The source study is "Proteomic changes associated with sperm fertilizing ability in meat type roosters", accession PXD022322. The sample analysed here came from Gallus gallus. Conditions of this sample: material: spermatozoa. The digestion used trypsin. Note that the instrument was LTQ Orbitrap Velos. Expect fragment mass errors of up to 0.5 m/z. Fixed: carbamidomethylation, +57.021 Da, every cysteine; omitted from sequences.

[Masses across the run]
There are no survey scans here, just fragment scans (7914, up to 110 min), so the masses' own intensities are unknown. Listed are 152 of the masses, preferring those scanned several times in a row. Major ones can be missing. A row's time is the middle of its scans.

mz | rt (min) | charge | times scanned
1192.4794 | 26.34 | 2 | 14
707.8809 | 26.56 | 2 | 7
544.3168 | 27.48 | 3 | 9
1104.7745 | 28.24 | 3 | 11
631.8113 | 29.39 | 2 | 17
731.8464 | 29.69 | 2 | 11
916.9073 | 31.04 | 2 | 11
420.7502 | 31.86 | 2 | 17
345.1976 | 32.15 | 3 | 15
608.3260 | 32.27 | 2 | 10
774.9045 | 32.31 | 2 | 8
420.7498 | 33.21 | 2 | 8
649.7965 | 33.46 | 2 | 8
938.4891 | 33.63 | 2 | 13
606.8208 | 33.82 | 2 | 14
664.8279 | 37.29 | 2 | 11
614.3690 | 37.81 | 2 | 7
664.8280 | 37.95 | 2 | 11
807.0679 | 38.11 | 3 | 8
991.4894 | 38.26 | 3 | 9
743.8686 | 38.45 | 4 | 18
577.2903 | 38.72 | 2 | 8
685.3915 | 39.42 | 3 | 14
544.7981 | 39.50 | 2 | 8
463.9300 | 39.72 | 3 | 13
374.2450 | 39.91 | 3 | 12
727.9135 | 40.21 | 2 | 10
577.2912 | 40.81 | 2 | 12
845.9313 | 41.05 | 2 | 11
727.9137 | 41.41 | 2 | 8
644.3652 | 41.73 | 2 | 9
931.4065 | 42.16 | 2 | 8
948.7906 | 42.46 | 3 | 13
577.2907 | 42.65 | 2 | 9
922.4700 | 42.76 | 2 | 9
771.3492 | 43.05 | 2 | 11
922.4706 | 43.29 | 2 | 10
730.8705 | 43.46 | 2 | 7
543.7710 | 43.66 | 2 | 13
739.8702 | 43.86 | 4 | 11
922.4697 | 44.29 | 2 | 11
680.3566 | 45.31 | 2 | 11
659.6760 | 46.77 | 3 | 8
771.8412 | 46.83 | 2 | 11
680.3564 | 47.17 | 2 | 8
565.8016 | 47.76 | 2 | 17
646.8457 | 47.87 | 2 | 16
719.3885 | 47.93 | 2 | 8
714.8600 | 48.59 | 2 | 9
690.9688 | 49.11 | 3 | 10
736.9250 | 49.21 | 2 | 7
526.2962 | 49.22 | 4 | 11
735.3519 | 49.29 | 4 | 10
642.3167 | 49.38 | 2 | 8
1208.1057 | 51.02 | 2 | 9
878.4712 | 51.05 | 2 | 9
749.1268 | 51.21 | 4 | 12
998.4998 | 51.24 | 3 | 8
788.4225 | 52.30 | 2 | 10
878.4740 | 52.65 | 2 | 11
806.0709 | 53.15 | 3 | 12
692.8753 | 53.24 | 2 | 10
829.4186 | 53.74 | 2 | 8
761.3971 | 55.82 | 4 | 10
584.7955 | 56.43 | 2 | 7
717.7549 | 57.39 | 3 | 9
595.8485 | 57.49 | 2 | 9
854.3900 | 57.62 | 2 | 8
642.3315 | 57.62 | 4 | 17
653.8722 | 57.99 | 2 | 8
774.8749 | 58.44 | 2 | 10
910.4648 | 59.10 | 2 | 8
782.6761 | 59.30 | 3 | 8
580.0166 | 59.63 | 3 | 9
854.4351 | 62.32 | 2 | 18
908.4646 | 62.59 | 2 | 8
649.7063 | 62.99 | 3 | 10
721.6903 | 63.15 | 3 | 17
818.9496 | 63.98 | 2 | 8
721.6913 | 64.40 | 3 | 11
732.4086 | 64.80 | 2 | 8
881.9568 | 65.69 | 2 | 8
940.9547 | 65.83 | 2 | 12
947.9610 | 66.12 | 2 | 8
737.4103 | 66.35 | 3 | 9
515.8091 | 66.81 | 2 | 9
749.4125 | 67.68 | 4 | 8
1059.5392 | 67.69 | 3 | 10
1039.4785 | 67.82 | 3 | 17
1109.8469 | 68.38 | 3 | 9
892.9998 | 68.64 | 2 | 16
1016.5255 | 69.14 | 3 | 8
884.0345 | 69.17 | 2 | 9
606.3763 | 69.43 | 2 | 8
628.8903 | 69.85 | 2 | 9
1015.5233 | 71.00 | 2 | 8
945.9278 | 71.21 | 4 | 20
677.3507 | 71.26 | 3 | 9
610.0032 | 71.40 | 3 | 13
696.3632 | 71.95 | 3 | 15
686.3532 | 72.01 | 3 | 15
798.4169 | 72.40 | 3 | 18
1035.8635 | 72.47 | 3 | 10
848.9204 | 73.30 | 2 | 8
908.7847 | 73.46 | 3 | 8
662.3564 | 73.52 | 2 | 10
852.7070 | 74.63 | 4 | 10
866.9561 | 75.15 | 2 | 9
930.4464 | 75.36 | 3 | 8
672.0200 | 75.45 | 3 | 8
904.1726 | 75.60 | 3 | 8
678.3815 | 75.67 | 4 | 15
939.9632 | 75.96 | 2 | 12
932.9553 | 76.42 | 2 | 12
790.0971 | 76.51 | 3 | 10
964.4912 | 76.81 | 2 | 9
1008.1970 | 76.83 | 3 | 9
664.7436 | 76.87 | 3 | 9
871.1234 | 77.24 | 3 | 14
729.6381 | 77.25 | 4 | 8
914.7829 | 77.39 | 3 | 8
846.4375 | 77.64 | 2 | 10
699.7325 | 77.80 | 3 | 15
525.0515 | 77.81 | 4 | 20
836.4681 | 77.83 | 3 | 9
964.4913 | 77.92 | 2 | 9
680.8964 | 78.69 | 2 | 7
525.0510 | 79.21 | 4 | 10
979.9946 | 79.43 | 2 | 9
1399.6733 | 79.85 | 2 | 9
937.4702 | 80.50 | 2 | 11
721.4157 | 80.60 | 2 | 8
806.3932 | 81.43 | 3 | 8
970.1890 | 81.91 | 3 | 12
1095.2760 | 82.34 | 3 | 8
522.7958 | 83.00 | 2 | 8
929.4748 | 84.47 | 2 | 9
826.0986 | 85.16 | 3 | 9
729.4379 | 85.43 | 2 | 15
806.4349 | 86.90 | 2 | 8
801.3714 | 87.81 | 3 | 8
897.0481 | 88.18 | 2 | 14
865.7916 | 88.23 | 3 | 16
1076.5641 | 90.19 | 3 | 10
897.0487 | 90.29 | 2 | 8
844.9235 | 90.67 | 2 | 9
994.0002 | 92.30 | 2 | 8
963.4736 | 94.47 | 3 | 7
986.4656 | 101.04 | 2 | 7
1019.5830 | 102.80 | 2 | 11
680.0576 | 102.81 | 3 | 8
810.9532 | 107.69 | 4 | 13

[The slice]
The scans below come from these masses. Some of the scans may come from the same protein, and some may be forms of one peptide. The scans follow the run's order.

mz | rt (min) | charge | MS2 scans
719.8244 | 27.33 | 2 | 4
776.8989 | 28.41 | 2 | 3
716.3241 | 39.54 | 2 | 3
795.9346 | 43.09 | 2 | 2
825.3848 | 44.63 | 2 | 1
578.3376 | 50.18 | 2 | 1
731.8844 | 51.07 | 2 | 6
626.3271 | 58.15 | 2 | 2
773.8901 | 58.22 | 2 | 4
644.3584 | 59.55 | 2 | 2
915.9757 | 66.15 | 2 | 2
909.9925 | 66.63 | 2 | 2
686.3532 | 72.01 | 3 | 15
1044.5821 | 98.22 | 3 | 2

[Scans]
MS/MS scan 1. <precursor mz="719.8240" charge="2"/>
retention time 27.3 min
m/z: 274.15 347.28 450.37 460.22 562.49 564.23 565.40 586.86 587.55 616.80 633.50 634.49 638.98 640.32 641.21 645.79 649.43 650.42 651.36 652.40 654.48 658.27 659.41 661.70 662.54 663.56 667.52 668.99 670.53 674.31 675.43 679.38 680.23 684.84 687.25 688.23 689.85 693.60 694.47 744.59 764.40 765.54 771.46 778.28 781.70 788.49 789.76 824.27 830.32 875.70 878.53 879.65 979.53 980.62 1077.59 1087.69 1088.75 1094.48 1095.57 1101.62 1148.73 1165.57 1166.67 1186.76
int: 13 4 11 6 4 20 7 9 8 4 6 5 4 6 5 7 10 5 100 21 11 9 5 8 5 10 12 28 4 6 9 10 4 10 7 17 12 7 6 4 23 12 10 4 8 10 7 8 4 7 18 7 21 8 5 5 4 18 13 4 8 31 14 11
Ion assignments: 450.37 y3 +M(ox)QR, 564.23 y4 +N, 651.36 y5 +S, 764.40 y6 +L, 878.53 y7 +N, 979.53 y8 +T, 1094.48 y9 +D, 1165.57 y10 +A, 663.56 y11^2+ +C, 274.15 b2 +LC, 460.22 b4 +AD, 675.43 b6 +TN, 788.49 b7 +L, 1077.59 y9-17, 654.48 y11-18^2+, 658.27 b6-17, 771.46 b7-17, 565.40 y4 isotope, 652.40 y5 isotope, 765.54 y6 isotope, 879.65 y7 isotope, 980.62 y8 isotope, 1095.57 y9 isotope, 1166.67 y10 isotope
Sequence: LCADTNLSNM(ox)QR
P(correct): 0.99
Source protein: Importin-5 (IPO5, A0A8V0XP15)

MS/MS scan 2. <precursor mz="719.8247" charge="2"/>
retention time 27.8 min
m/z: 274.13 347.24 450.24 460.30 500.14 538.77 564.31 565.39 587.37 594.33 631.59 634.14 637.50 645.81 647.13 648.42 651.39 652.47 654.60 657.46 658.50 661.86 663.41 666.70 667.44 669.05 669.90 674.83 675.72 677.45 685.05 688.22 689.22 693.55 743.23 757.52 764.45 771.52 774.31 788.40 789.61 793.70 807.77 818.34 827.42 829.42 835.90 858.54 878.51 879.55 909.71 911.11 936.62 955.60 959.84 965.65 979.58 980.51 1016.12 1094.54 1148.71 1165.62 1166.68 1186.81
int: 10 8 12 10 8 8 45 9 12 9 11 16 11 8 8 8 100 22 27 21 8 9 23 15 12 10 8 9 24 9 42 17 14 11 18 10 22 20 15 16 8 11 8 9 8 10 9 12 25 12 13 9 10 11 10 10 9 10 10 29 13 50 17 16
The same precursor as scan 1. Shared peaks include scan 1's y4, y5, y6, y7, y8, y9, y10 and y11^2+.
Ion assignments: 450.24 y3 +M(ox)QR, 564.31 y4 +N, 651.39 y5 +S, 764.45 y6 +L, 878.51 y7 +N, 979.58 y8 +T, 1094.54 y9 +D, 1165.62 y10 +A, 663.41 y11^2+ +C, 274.13 b2 +LC, 460.30 b4 +AD, 788.40 b7 +TNL, 858.54 b8-17, 565.39 y4 isotope, 652.47 y5 isotope, 879.55 y7 isotope, 1166.68 y10 isotope
Sequence: LCADTNLSNM(ox)QR
P(correct): 0.99
Source protein: Importin-5 (IPO5, A0A8V0XP15)

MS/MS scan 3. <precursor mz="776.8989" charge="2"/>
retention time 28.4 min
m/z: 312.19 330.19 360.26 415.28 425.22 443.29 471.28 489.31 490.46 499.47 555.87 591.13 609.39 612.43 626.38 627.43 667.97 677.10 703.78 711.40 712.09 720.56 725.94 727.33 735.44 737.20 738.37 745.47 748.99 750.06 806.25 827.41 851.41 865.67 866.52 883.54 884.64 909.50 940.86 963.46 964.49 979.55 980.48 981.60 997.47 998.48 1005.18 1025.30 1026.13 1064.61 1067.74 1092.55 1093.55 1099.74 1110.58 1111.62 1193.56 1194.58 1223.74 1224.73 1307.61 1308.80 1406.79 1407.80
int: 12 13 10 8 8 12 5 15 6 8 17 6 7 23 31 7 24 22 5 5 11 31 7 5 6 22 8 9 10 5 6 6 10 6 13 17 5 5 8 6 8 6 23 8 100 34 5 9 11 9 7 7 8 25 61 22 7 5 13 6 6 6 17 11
Ion assignments: 360.26 y3 +NVK, 489.31 y4 +E, 626.38 y5 +H, 883.54 y7 +QE, 997.47 y8 +N, 499.47 y8^2+, 1110.58 y9 +I, 555.87 y9^2+, 1223.74 y10 +I, 612.43 y10^2+, 677.10 y11^2+ +E, 720.56 y12^2+ +S, 330.19 b3 +LSE, 443.29 b4 +I, 1064.61 b9, 1193.56 b10 +E, 1307.61 b11 +N, 1406.79 b12 +V, 471.28 y4-18, 609.39 y5-17, 866.52 y7-17, 979.55 y8-18, 980.48 y8-17, 1092.55 y9-18, 1093.55 y9-17, 667.97 y11-18^2+, 711.40 y12-18^2+, 312.19 b3-18, 425.22 b4-18, 909.50 b8-18, 415.28 a4, 490.46 y4 isotope, 627.43 y5 isotope, 884.64 y7 isotope, 981.60 y8-17 isotope, 998.48 y8 isotope, 1111.62 y9 isotope, 1194.58 b10 isotope, 1224.73 y10 isotope, 1308.80 b11 isotope, 1407.80 b12 isotope
Sequence: LSEIINQEHENVK
P(correct): 0.99
Source protein: Glycerol-3-phosphate dehydrogenase [NAD(+)] (GPD1L2, A0A8V0ZEK2)

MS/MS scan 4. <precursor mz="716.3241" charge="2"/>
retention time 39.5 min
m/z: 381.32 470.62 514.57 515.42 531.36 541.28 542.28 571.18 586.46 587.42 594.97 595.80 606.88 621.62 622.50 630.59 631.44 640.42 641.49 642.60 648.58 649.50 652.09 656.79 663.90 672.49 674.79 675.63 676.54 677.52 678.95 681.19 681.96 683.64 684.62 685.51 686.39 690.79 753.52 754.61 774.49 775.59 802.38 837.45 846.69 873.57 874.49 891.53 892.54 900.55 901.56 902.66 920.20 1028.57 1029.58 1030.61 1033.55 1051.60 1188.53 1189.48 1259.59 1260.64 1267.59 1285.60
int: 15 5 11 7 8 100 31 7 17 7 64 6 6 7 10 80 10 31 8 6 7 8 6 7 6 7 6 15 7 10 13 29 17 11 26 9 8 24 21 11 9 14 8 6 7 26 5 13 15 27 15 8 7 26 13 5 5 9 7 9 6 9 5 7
Ion assignments: 381.32 y3 +YAK, 541.28 y4 +C, 640.42 y5 +V, 753.52 y6 +L, 900.55 y7 +M(ox), 1028.57 y8 +Q, 1188.53 y9 +C, 594.97 y9^2+, 1259.59 y10 +A, 630.59 y10^2+, 681.19 y11^2+ +T, 891.53 b8, 1051.60 b9 +C, 1285.60 b11 +YA, 774.49 b7-18, 873.57 b8-18, 1033.55 b9-18, 1267.59 b11-18, 542.28 y4 isotope, 641.49 y5 isotope, 754.61 y6 isotope, 901.56 y7 isotope, 1029.58 y8 isotope
Sequence: ATACQM(ox)LVCYAK
P(correct): 0.99
Source protein: Importin-5 (IPO5, A0A8V0XP15)

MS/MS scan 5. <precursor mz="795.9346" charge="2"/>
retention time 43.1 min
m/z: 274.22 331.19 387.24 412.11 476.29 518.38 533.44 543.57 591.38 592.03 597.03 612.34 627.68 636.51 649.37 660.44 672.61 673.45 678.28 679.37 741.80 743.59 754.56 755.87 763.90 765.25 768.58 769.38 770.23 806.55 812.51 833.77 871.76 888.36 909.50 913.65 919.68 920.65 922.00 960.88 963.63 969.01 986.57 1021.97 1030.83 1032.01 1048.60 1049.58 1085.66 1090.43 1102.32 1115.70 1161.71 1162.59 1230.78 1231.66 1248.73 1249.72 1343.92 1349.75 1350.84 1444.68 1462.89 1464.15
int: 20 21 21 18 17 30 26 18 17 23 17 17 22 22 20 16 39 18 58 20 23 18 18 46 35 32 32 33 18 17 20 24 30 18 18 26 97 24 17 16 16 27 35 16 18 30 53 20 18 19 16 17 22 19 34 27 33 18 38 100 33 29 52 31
Ion assignments: 476.29 y4, 591.38 y5 +D, 678.28 y6 +S, 806.55 y7 +Q, 919.68 y8 +L, 1048.60 y9 +E, 1161.71 y10 +L, 1248.73 y11 +S, 1349.75 y12 +T, 1462.89 y13 +L, 543.57 b5, 672.61 b6 +E, 913.65 b8 +LQ, 1115.70 b10 +SD, 1230.78 b11 +D, 1343.92 b12 +I, 660.44 y6-18, 768.58 b7-17, 673.45 b6 isotope, 679.37 y6 isotope, 920.65 y8 isotope, 1049.58 y9 isotope, 1162.59 y10 isotope, 1231.66 b11 isotope, 1249.72 y11 isotope, 1350.84 y12 isotope
Sequence: KLTSLELQSDDITK
P(correct): 0.99
Source protein: Dynein axonemal intermediate chain 1 (DNAI1, A0A8V0Y1Q2)

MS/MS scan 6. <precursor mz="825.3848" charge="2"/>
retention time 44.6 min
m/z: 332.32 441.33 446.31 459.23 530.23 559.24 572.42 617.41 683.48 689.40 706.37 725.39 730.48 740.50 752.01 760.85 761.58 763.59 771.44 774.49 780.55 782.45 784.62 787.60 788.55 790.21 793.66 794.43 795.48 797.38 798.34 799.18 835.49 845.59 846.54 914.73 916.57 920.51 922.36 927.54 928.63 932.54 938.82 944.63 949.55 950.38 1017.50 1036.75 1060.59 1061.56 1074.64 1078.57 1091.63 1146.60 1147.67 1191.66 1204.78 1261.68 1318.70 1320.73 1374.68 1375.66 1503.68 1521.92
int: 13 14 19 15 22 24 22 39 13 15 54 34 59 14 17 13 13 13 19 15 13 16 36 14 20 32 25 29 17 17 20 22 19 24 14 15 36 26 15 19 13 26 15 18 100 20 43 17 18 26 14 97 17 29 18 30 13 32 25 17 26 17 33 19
Ion assignments: 332.32 y3 +GQK, 446.31 y4 +N, 706.37 y6 +M(ox)L, 835.49 y7 +E, 949.55 y8 +N, 1078.57 y9 +E, 1191.66 y10 +L, 1320.73 y11 +E, 725.39 y12^2+ +E, 459.23 b4, 572.42 b5 +L, 944.63 b8 +ENE, 1091.63 b9 +M(ox), 1318.70 b11 +LN, 1503.68 b13 +GQ, 689.40 y6-17, 1060.59 y9-18, 1061.56 y9-17, 441.33 b4-18, 683.48 b6-18, 797.38 b7-18, 798.34 b7-17, 927.54 b8-17, 928.63 b8-17 isotope, 950.38 y8 isotope
Sequence: SIEELENEM(ox)LNGQK
P(correct): 0.99
Source protein: Glycerol-3-phosphate dehydrogenase [NAD(+)] (GPD1L2, A0A8V0ZEK2)

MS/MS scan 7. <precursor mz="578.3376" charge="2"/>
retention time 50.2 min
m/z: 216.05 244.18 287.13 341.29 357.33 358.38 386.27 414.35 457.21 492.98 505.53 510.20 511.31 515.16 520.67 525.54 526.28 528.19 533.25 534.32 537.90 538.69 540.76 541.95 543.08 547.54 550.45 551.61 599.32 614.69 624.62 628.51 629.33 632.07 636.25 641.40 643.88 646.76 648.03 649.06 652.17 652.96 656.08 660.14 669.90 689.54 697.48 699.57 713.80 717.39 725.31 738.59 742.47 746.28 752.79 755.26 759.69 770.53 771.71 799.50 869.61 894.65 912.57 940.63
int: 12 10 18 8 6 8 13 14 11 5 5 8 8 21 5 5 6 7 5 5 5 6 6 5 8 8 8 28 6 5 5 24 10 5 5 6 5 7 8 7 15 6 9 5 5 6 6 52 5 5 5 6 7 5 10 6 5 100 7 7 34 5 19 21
Ion assignments: 244.18 y2 +PK, 357.33 y3 +L, 414.35 y4 +G, 628.51 y6 +IT, 699.57 y7 +A, 770.53 y8 +A, 869.61 y9 +V, 940.63 y10 +A, 216.05 b2 +TN, 287.13 b3 +A, 386.27 b4 +V, 457.21 b5 +A, 641.40 b7 +AI, 742.47 b8 +T, 799.50 b9 +G, 912.57 b10 +L, 511.31 b6-17, 894.65 b10-18, 629.33 y6 isotope, 771.71 y8 isotope
Sequence: TNAVAAITGLPK
P(correct): 0.99
Source protein: Enkurin, TRPC channel interacting protein (ENKUR, A0A8V0XEW6)

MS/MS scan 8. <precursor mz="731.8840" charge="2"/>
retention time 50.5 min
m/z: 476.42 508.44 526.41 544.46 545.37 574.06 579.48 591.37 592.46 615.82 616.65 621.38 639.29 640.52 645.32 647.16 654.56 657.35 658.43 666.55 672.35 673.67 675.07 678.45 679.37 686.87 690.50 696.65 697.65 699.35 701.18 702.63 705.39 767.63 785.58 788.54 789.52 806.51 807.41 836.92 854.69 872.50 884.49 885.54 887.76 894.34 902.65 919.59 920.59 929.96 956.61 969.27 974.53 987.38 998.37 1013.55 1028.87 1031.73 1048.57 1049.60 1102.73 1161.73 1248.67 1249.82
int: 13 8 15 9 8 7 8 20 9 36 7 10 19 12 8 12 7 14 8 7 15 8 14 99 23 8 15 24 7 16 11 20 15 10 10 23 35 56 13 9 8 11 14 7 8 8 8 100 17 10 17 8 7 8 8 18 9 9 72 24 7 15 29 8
Against scan 5, the neutral mass is about 128.10 Da lighter. Shared peaks include that scan's y4, y5, y6, y7, y8, y9, y10 and y11. Shifted by that mass: that scan's b6 to 544.46 (b5 here), b8 to 785.58 (b7 here), b11 to 1102.73 (b10 here).
Ion assignments: 476.42 y4, 591.37 y5 +D, 678.45 y6 +S, 806.51 y7 +Q, 919.59 y8 +L, 1048.57 y9 +E, 1161.73 y10 +L, 1248.67 y11 +S, 544.46 b5, 657.35 b6 +L, 785.58 b7 +Q, 872.50 b8 +S, 1102.73 b10 +DD, 666.55 y12-18^2+, 526.41 b5-18, 592.46 y5 isotope, 658.43 b6 isotope, 679.37 y6 isotope, 807.41 y7 isotope, 920.59 y8 isotope, 1049.60 y9 isotope, 1249.82 y11 isotope
Sequence: LTSLELQSDDITK
P(correct): 0.99
Source protein: Dynein axonemal intermediate chain 1 (DNAI1, A0A8V0Y1Q2)

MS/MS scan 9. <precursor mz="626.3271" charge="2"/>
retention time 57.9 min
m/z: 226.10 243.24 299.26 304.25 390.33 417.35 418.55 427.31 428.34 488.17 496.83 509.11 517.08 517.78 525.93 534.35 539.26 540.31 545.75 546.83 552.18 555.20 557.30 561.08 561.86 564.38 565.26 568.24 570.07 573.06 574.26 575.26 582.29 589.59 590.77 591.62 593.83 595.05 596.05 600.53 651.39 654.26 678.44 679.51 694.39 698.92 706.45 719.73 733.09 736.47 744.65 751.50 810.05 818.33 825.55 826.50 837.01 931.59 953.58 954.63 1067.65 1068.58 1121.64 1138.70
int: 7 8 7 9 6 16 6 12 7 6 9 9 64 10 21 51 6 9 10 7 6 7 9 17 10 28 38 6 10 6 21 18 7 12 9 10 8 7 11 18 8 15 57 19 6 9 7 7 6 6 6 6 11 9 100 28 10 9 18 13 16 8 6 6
Ion assignments: 304.25 y2 +ER, 417.35 y3 +I, 564.38 y4 +F, 678.44 y5 +N, 825.55 y6 +F, 953.58 y7 +Q, 1067.65 y8 +N, 534.35 y8^2+, 1138.70 y9 +A, 570.07 y9^2+, 299.26 b3 +LAN, 427.31 b4 +Q, 574.26 b5 +F, 1121.64 y9-17, 557.30 b5-17, 931.59 b8-17, 679.51 y5 isotope, 826.50 y6 isotope, 954.63 y7 isotope, 1068.58 y8 isotope
Sequence: LANQFNFIER
P(correct): 0.99
Source protein: Dynein axonemal intermediate chain 1 (DNAI1, A0A8V0Y1Q2)

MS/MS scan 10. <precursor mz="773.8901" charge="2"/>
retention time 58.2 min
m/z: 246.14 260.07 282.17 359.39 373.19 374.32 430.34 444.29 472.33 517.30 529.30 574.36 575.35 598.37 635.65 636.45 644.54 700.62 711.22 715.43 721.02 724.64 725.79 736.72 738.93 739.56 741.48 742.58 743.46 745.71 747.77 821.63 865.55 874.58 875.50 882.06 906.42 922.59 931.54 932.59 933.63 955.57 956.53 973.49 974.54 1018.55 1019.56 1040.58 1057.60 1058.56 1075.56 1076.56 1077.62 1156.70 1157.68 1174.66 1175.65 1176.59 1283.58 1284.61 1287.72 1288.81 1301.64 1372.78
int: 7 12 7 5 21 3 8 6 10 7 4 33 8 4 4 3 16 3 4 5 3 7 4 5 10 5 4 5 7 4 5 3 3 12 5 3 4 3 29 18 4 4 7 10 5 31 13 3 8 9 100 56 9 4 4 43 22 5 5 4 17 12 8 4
Ion assignments: 246.14 y2 +AR, 359.39 y3 +I, 430.34 y4 +A, 517.30 y5 +S, 574.36 y6 +G, 874.58 y8 +NW, 931.54 y9 +G, 1018.55 y10 +S, 1075.56 y11 +G, 1174.66 y12 +V, 1287.72 y13 +I, 644.54 y13^2+, 260.07 b2 +VC, 373.19 b3 +I, 472.33 b4 +V, 529.30 b5 +G, 973.49 b9, 1301.64 b13, 1372.78 b14 +A, 743.46 y7-17, 1057.60 y11-18, 1058.56 y11-17, 1156.70 y12-18, 598.37 b6-18, 955.57 b9-18, 956.53 b9-17, 1283.58 b13-18, 444.29 a4, 374.32 b3 isotope, 575.35 y6 isotope, 875.50 y8 isotope, 932.59 y9 isotope, 974.54 b9 isotope, 1019.56 y10 isotope, 1076.56 y11 isotope, 1175.65 y12 isotope, 1288.81 y13 isotope
Sequence: VCIVGSGNWGSAIAR
P(correct): 0.99
Source protein: Glycerol-3-phosphate dehydrogenase [NAD(+)] (GPD1L2, A0A8V0ZEK2)

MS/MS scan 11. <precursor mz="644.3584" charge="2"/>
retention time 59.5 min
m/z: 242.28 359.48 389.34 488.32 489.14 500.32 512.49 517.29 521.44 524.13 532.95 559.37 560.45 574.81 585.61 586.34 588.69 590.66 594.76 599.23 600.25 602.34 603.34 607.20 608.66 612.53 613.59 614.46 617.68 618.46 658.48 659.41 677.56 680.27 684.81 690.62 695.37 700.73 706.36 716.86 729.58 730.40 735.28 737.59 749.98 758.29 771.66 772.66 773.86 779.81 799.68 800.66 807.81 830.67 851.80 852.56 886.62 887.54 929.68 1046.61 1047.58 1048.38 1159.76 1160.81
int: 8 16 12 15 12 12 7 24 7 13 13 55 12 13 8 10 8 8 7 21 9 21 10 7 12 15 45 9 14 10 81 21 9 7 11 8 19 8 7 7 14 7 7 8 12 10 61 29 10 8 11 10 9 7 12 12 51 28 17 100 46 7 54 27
Ion assignments: 359.48 y3 +LAR, 488.32 y4 +E, 559.37 y5 +A, 658.48 y6 +V, 771.66 y7 +I, 886.62 y8 +D, 1046.61 y9 +C, 524.13 y9^2+, 1159.76 y10 +I, 242.28 b2 +KI, 517.29 b4 +CD, 729.58 b6 +IV, 929.68 b8 +AE, 500.32 b4-17, 612.53 b5-18, 560.45 y5 isotope, 659.41 y6 isotope, 730.40 b6 isotope, 772.66 y7 isotope, 887.54 y8 isotope, 1047.58 y9 isotope, 1160.81 y10 isotope
Sequence: KICDIVAELAR
P(correct): 0.99
Source protein: Importin-5 (IPO5, A0A8V0XP15)

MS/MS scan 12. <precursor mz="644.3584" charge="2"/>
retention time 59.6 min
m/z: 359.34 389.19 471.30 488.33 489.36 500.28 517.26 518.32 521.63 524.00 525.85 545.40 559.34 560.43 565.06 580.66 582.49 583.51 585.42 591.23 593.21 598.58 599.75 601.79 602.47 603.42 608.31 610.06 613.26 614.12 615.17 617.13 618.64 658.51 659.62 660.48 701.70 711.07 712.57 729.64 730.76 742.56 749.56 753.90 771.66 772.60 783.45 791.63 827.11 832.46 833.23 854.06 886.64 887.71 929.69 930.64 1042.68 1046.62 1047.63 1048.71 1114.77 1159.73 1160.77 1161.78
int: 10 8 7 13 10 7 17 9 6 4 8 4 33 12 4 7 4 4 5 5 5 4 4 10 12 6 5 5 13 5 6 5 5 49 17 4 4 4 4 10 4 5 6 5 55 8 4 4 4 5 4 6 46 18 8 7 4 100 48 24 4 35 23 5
The same precursor as scan 11 and at about the same time. Shared peaks include that scan's y3, y4, y5, y6, y7, y8, y9 and y10.
Ion assignments: 359.34 y3 +LAR, 488.33 y4 +E, 559.34 y5 +A, 658.51 y6 +V, 771.66 y7 +I, 886.64 y8 +D, 1046.62 y9 +C, 1159.73 y10 +I, 517.26 b4, 729.64 b6 +IV, 929.69 b8 +AE, 1042.68 b9 +L, 471.30 y4-17, 500.28 b4-17, 712.57 b6-17, 783.45 b7-17, 602.47 a5, 560.43 y5 isotope, 659.62 y6 isotope, 730.76 b6 isotope, 772.60 y7 isotope, 887.71 y8 isotope, 1047.63 y9 isotope, 1160.77 y10 isotope
Sequence: KICDIVAELAR
P(correct): 0.99
Source protein: Importin-5 (IPO5, A0A8V0XP15)

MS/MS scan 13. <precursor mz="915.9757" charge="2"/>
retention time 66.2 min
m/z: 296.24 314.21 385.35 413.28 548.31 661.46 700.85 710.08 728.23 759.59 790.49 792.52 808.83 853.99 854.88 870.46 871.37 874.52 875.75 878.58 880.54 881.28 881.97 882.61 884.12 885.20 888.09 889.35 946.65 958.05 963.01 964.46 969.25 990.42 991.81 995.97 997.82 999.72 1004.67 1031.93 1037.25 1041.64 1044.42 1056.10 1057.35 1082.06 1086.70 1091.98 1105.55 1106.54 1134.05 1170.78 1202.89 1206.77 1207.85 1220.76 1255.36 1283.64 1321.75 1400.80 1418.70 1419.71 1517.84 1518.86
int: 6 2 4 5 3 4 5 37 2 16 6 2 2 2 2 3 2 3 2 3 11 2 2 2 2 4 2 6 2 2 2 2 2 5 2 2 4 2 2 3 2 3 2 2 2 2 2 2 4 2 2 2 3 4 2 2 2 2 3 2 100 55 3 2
Ion assignments: 548.31 y5, 661.46 y6 +I, 790.49 y7 +E, 1105.55 y10 +DTV, 1206.77 y11 +T, 1321.75 y12 +D, 1418.70 y13 +P, 710.08 y13^2+, 1517.84 y14 +V, 759.59 y14^2+, 413.28 b4, 1041.64 b10, 1400.80 y13-18, 700.85 y13-18^2+, 296.24 b3-18, 385.35 a4, 1106.54 y10 isotope, 1207.85 y11 isotope, 1419.71 y13 isotope, 1518.86 y14 isotope
Sequence: ITVVPDTDTVEICGALK
P(correct): 0.99
Source protein: Glycerol-3-phosphate dehydrogenase [NAD(+)] (GPD1L2, A0A8V0ZEK2)

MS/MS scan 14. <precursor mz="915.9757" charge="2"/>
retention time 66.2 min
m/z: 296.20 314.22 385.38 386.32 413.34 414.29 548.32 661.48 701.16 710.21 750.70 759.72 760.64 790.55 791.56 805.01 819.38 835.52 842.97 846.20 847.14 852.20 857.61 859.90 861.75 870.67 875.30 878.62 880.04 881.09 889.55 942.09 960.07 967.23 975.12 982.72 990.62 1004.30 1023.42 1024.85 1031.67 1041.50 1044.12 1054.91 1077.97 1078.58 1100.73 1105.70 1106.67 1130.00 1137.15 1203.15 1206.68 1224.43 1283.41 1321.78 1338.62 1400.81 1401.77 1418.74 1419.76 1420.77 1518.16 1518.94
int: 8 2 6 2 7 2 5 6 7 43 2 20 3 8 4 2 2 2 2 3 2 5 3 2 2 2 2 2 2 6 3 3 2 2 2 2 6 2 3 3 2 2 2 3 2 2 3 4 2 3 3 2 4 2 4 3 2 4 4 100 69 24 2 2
The same precursor as scan 13 and at about the same time. The peaks in common include that scan's y6, y7, y10, y11, y12, y13, y13^2+ and y14^2+.
Ion assignments: 548.32 y5, 661.48 y6 +I, 790.55 y7 +E, 889.55 y8 +V, 990.62 y9 +T, 1105.70 y10 +D, 1206.68 y11 +T, 1321.78 y12 +D, 1418.74 y13 +P, 710.21 y13^2+, 759.72 y14^2+ +V, 413.34 b4, 1041.50 b10, 1400.81 y13-18, 1401.77 y13-17, 296.20 b3-18, 385.38 a4, 414.29 b4 isotope, 791.56 y7 isotope, 1106.67 y10 isotope, 1419.76 y13 isotope
Sequence: ITVVPDTDTVEICGALK
P(correct): 0.99
Source protein: Glycerol-3-phosphate dehydrogenase [NAD(+)] (GPD1L2, A0A8V0ZEK2)

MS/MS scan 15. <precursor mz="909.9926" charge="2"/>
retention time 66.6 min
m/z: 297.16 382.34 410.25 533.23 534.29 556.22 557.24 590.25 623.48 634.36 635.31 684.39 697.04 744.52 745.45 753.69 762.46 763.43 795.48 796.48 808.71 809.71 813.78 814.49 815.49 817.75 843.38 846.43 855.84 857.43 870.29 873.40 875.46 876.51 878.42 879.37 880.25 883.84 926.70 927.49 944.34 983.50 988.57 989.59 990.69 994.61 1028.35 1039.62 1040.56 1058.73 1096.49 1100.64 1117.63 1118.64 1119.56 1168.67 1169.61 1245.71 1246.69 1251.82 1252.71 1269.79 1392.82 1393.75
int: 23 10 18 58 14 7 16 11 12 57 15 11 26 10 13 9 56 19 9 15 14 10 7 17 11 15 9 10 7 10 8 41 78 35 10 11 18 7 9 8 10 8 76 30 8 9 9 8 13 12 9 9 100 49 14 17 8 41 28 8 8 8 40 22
Ion assignments: 533.23 y4, 634.36 y5 +T, 762.46 y6 +Q, 875.46 y7 +L, 988.57 y8 +L, 1117.63 y9 +E, 1245.71 y10 +K, 623.48 y10^2+, 1392.82 y11 +F, 697.04 y11^2+, 753.69 y12^2+ +I, 817.75 y13^2+ +Q, 297.16 b3-17, 410.25 b4-17, 556.22 b5-18, 557.24 b5-17, 684.39 b6-18, 1039.62 b9-18, 1040.56 b9-17, 1168.67 b10-17, 1269.79 b11-17, 534.29 y4 isotope, 635.31 y5 isotope, 763.43 y6 isotope, 876.51 y7 isotope, 989.59 y8 isotope, 1118.64 y9 isotope, 1169.61 b10-17 isotope, 1246.69 y10 isotope, 1393.75 y11 isotope
Sequence: QGQIFKELLQTPNFR
P(correct): 0.99
Source protein: Glycerol-3-phosphate dehydrogenase [NAD(+)] (GPD1L2, A0A8V0ZEK2)

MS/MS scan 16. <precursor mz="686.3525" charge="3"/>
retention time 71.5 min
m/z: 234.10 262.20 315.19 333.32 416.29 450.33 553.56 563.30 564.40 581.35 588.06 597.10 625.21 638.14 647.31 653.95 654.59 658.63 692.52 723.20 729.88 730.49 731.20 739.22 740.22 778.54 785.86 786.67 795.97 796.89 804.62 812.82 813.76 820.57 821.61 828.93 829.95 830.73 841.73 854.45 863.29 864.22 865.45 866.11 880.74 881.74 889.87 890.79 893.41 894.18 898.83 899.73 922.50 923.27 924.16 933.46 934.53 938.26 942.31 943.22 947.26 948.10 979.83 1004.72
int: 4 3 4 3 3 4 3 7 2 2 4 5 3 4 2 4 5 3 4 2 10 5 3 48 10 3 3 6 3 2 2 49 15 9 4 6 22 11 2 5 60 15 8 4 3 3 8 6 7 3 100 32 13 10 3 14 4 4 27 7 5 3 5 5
Ion assignments: 739.22 y14^2+, 942.31 b19^2+
Sequence: APAEPNGAGVSIEAFTQELR
P(correct): 0.45
Source protein: FHF complex subunit HOOK interacting protein 1B (FHIP1B, A0A8V0XC00), if the peptide is right

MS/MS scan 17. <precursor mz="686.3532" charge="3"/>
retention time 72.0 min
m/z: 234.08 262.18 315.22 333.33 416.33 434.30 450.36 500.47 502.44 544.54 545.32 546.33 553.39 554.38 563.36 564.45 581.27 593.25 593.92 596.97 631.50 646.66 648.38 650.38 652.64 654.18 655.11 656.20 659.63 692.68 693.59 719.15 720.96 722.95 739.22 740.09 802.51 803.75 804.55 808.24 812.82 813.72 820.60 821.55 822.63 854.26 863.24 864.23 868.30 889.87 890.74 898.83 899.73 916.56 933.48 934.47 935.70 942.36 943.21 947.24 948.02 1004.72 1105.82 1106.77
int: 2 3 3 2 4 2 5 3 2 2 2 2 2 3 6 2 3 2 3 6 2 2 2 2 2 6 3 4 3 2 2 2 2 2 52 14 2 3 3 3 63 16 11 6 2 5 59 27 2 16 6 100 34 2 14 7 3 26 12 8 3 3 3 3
Ion assignments: 545.32 y4, 739.22 y14^2+, 942.36 b19^2+
Sequence: APAEPNGAGVSIEAFTQELR
P(correct): 0.70
Source protein: FHF complex subunit HOOK interacting protein 1B (FHIP1B, A0A8V0XC00), if the peptide is right

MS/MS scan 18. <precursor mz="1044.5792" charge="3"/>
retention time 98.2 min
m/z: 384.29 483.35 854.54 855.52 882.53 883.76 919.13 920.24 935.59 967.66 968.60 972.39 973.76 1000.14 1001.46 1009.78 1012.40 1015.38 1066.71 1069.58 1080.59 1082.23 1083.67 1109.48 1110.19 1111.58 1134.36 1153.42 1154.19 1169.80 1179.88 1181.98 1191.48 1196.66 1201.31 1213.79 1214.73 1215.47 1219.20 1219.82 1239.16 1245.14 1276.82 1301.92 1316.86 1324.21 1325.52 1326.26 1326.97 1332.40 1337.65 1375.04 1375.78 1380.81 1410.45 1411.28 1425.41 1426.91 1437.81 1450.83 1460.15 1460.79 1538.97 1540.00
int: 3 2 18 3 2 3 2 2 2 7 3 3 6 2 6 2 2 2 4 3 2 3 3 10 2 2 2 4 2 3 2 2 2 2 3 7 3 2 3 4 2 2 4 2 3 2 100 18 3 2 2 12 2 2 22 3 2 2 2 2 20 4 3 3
Ion assignments: 854.54 y7, 967.66 y8 +L, 1066.71 y9 +V, 1213.79 y10 +F, 1538.97 y13 +ILV, 1134.36 y20^2+, 1169.80 y21^2+ +A, 1219.20 y22^2+ +V, 1276.82 y23^2+ +D, 1325.52 y24^2+ +P, 1375.04 y25^2+ +V, 1410.45 y26^2+ +A, 1460.15 y27^2+ +V, 384.29 b4, 483.35 b5 +V, 855.52 y7 isotope, 968.60 y8 isotope, 1214.73 y10 isotope, 1540.00 y13 isotope
Sequence: NVVAVPDVAEAVRGTDILVFVLPHQFIGR
P(correct): 0.99
Source protein: Glycerol-3-phosphate dehydrogenase [NAD(+)] (GPD1L2, A0A8V0ZEK2)

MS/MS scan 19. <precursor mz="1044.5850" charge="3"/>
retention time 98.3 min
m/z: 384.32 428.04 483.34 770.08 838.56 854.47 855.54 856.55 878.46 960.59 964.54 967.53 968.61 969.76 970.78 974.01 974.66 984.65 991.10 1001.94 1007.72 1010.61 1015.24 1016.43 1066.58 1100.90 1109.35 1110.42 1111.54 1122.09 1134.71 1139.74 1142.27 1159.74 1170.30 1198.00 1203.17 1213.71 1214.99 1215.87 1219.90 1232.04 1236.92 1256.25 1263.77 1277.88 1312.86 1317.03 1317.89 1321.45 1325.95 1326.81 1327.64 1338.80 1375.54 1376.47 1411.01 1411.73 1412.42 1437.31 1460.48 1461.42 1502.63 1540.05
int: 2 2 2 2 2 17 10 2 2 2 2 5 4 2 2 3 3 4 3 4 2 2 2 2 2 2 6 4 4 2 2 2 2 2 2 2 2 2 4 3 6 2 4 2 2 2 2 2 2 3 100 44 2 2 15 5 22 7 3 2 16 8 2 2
Same precursor as scan 18 and at about the same time. The peaks in common include scan 18's b4, b5, y7, y8 and y10.
Ion assignments: 854.47 y7, 428.04 y7^2+, 967.53 y8 +L, 1213.71 y10 +FV, 984.65 y17^2+, 384.32 b4, 483.34 b5 +V, 855.54 y7 isotope, 968.61 y8 isotope
Sequence: NVVAVPDVAEAVRGTDILVFVLPHQFIGR
P(correct): 0.90
Source protein: Glycerol-3-phosphate dehydrogenase [NAD(+)] (GPD1L2, A0A8V0ZEK2)

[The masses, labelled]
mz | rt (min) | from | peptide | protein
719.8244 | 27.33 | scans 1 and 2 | LCADTNLSNM(ox)QR | IPO5
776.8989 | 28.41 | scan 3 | LSEIINQEHENVK | GPD1L2
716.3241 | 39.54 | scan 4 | ATACQM(ox)LVCYAK | IPO5
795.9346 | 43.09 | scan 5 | KLTSLELQSDDITK | DNAI1
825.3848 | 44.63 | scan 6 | SIEELENEM(ox)LNGQK | GPD1L2
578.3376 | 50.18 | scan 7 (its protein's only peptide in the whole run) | TNAVAAITGLPK | ENKUR (rests on one peptide)
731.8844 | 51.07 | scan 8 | LTSLELQSDDITK | DNAI1
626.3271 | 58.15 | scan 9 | LANQFNFIER | DNAI1
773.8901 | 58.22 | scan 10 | VCIVGSGNWGSAIAR | GPD1L2
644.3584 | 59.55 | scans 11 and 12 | KICDIVAELAR | IPO5
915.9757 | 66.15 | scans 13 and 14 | ITVVPDTDTVEICGALK | GPD1L2
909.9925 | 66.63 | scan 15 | QGQIFKELLQTPNFR | GPD1L2
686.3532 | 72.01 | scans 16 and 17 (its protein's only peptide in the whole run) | APAEPNGAGVSIEAFTQELR (uncertain) | FHIP1B, if the peptide is right (rests on one peptide)
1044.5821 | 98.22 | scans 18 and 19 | NVVAVPDVAEAVRGTDILVFVLPHQFIGR | GPD1L2

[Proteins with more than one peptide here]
- Scans 1, 2, 4, 11 and 12: 3 peptides of Importin-5 (IPO5, A0A8V0XP15). These scans cover residues 170-180, 327-338 and 741-752 of its 1159 residues.
- Scans 3, 6, 10, 13, 14, 15, 18 and 19: 6 peptides of Glycerol-3-phosphate dehydrogenase [NAD(+)] (GPD1L2, A0A8V0ZEK2). These scans cover residues 37-51, 81-93, 103-131, 204-235 and 314-327 of its 380 residues.
- Scans 5, 8 and 9: 3 peptides of Dynein axonemal intermediate chain 1 (DNAI1, A0A8V0Y1Q2). These scans cover residues 201-210 and 278-291 of its 722 residues.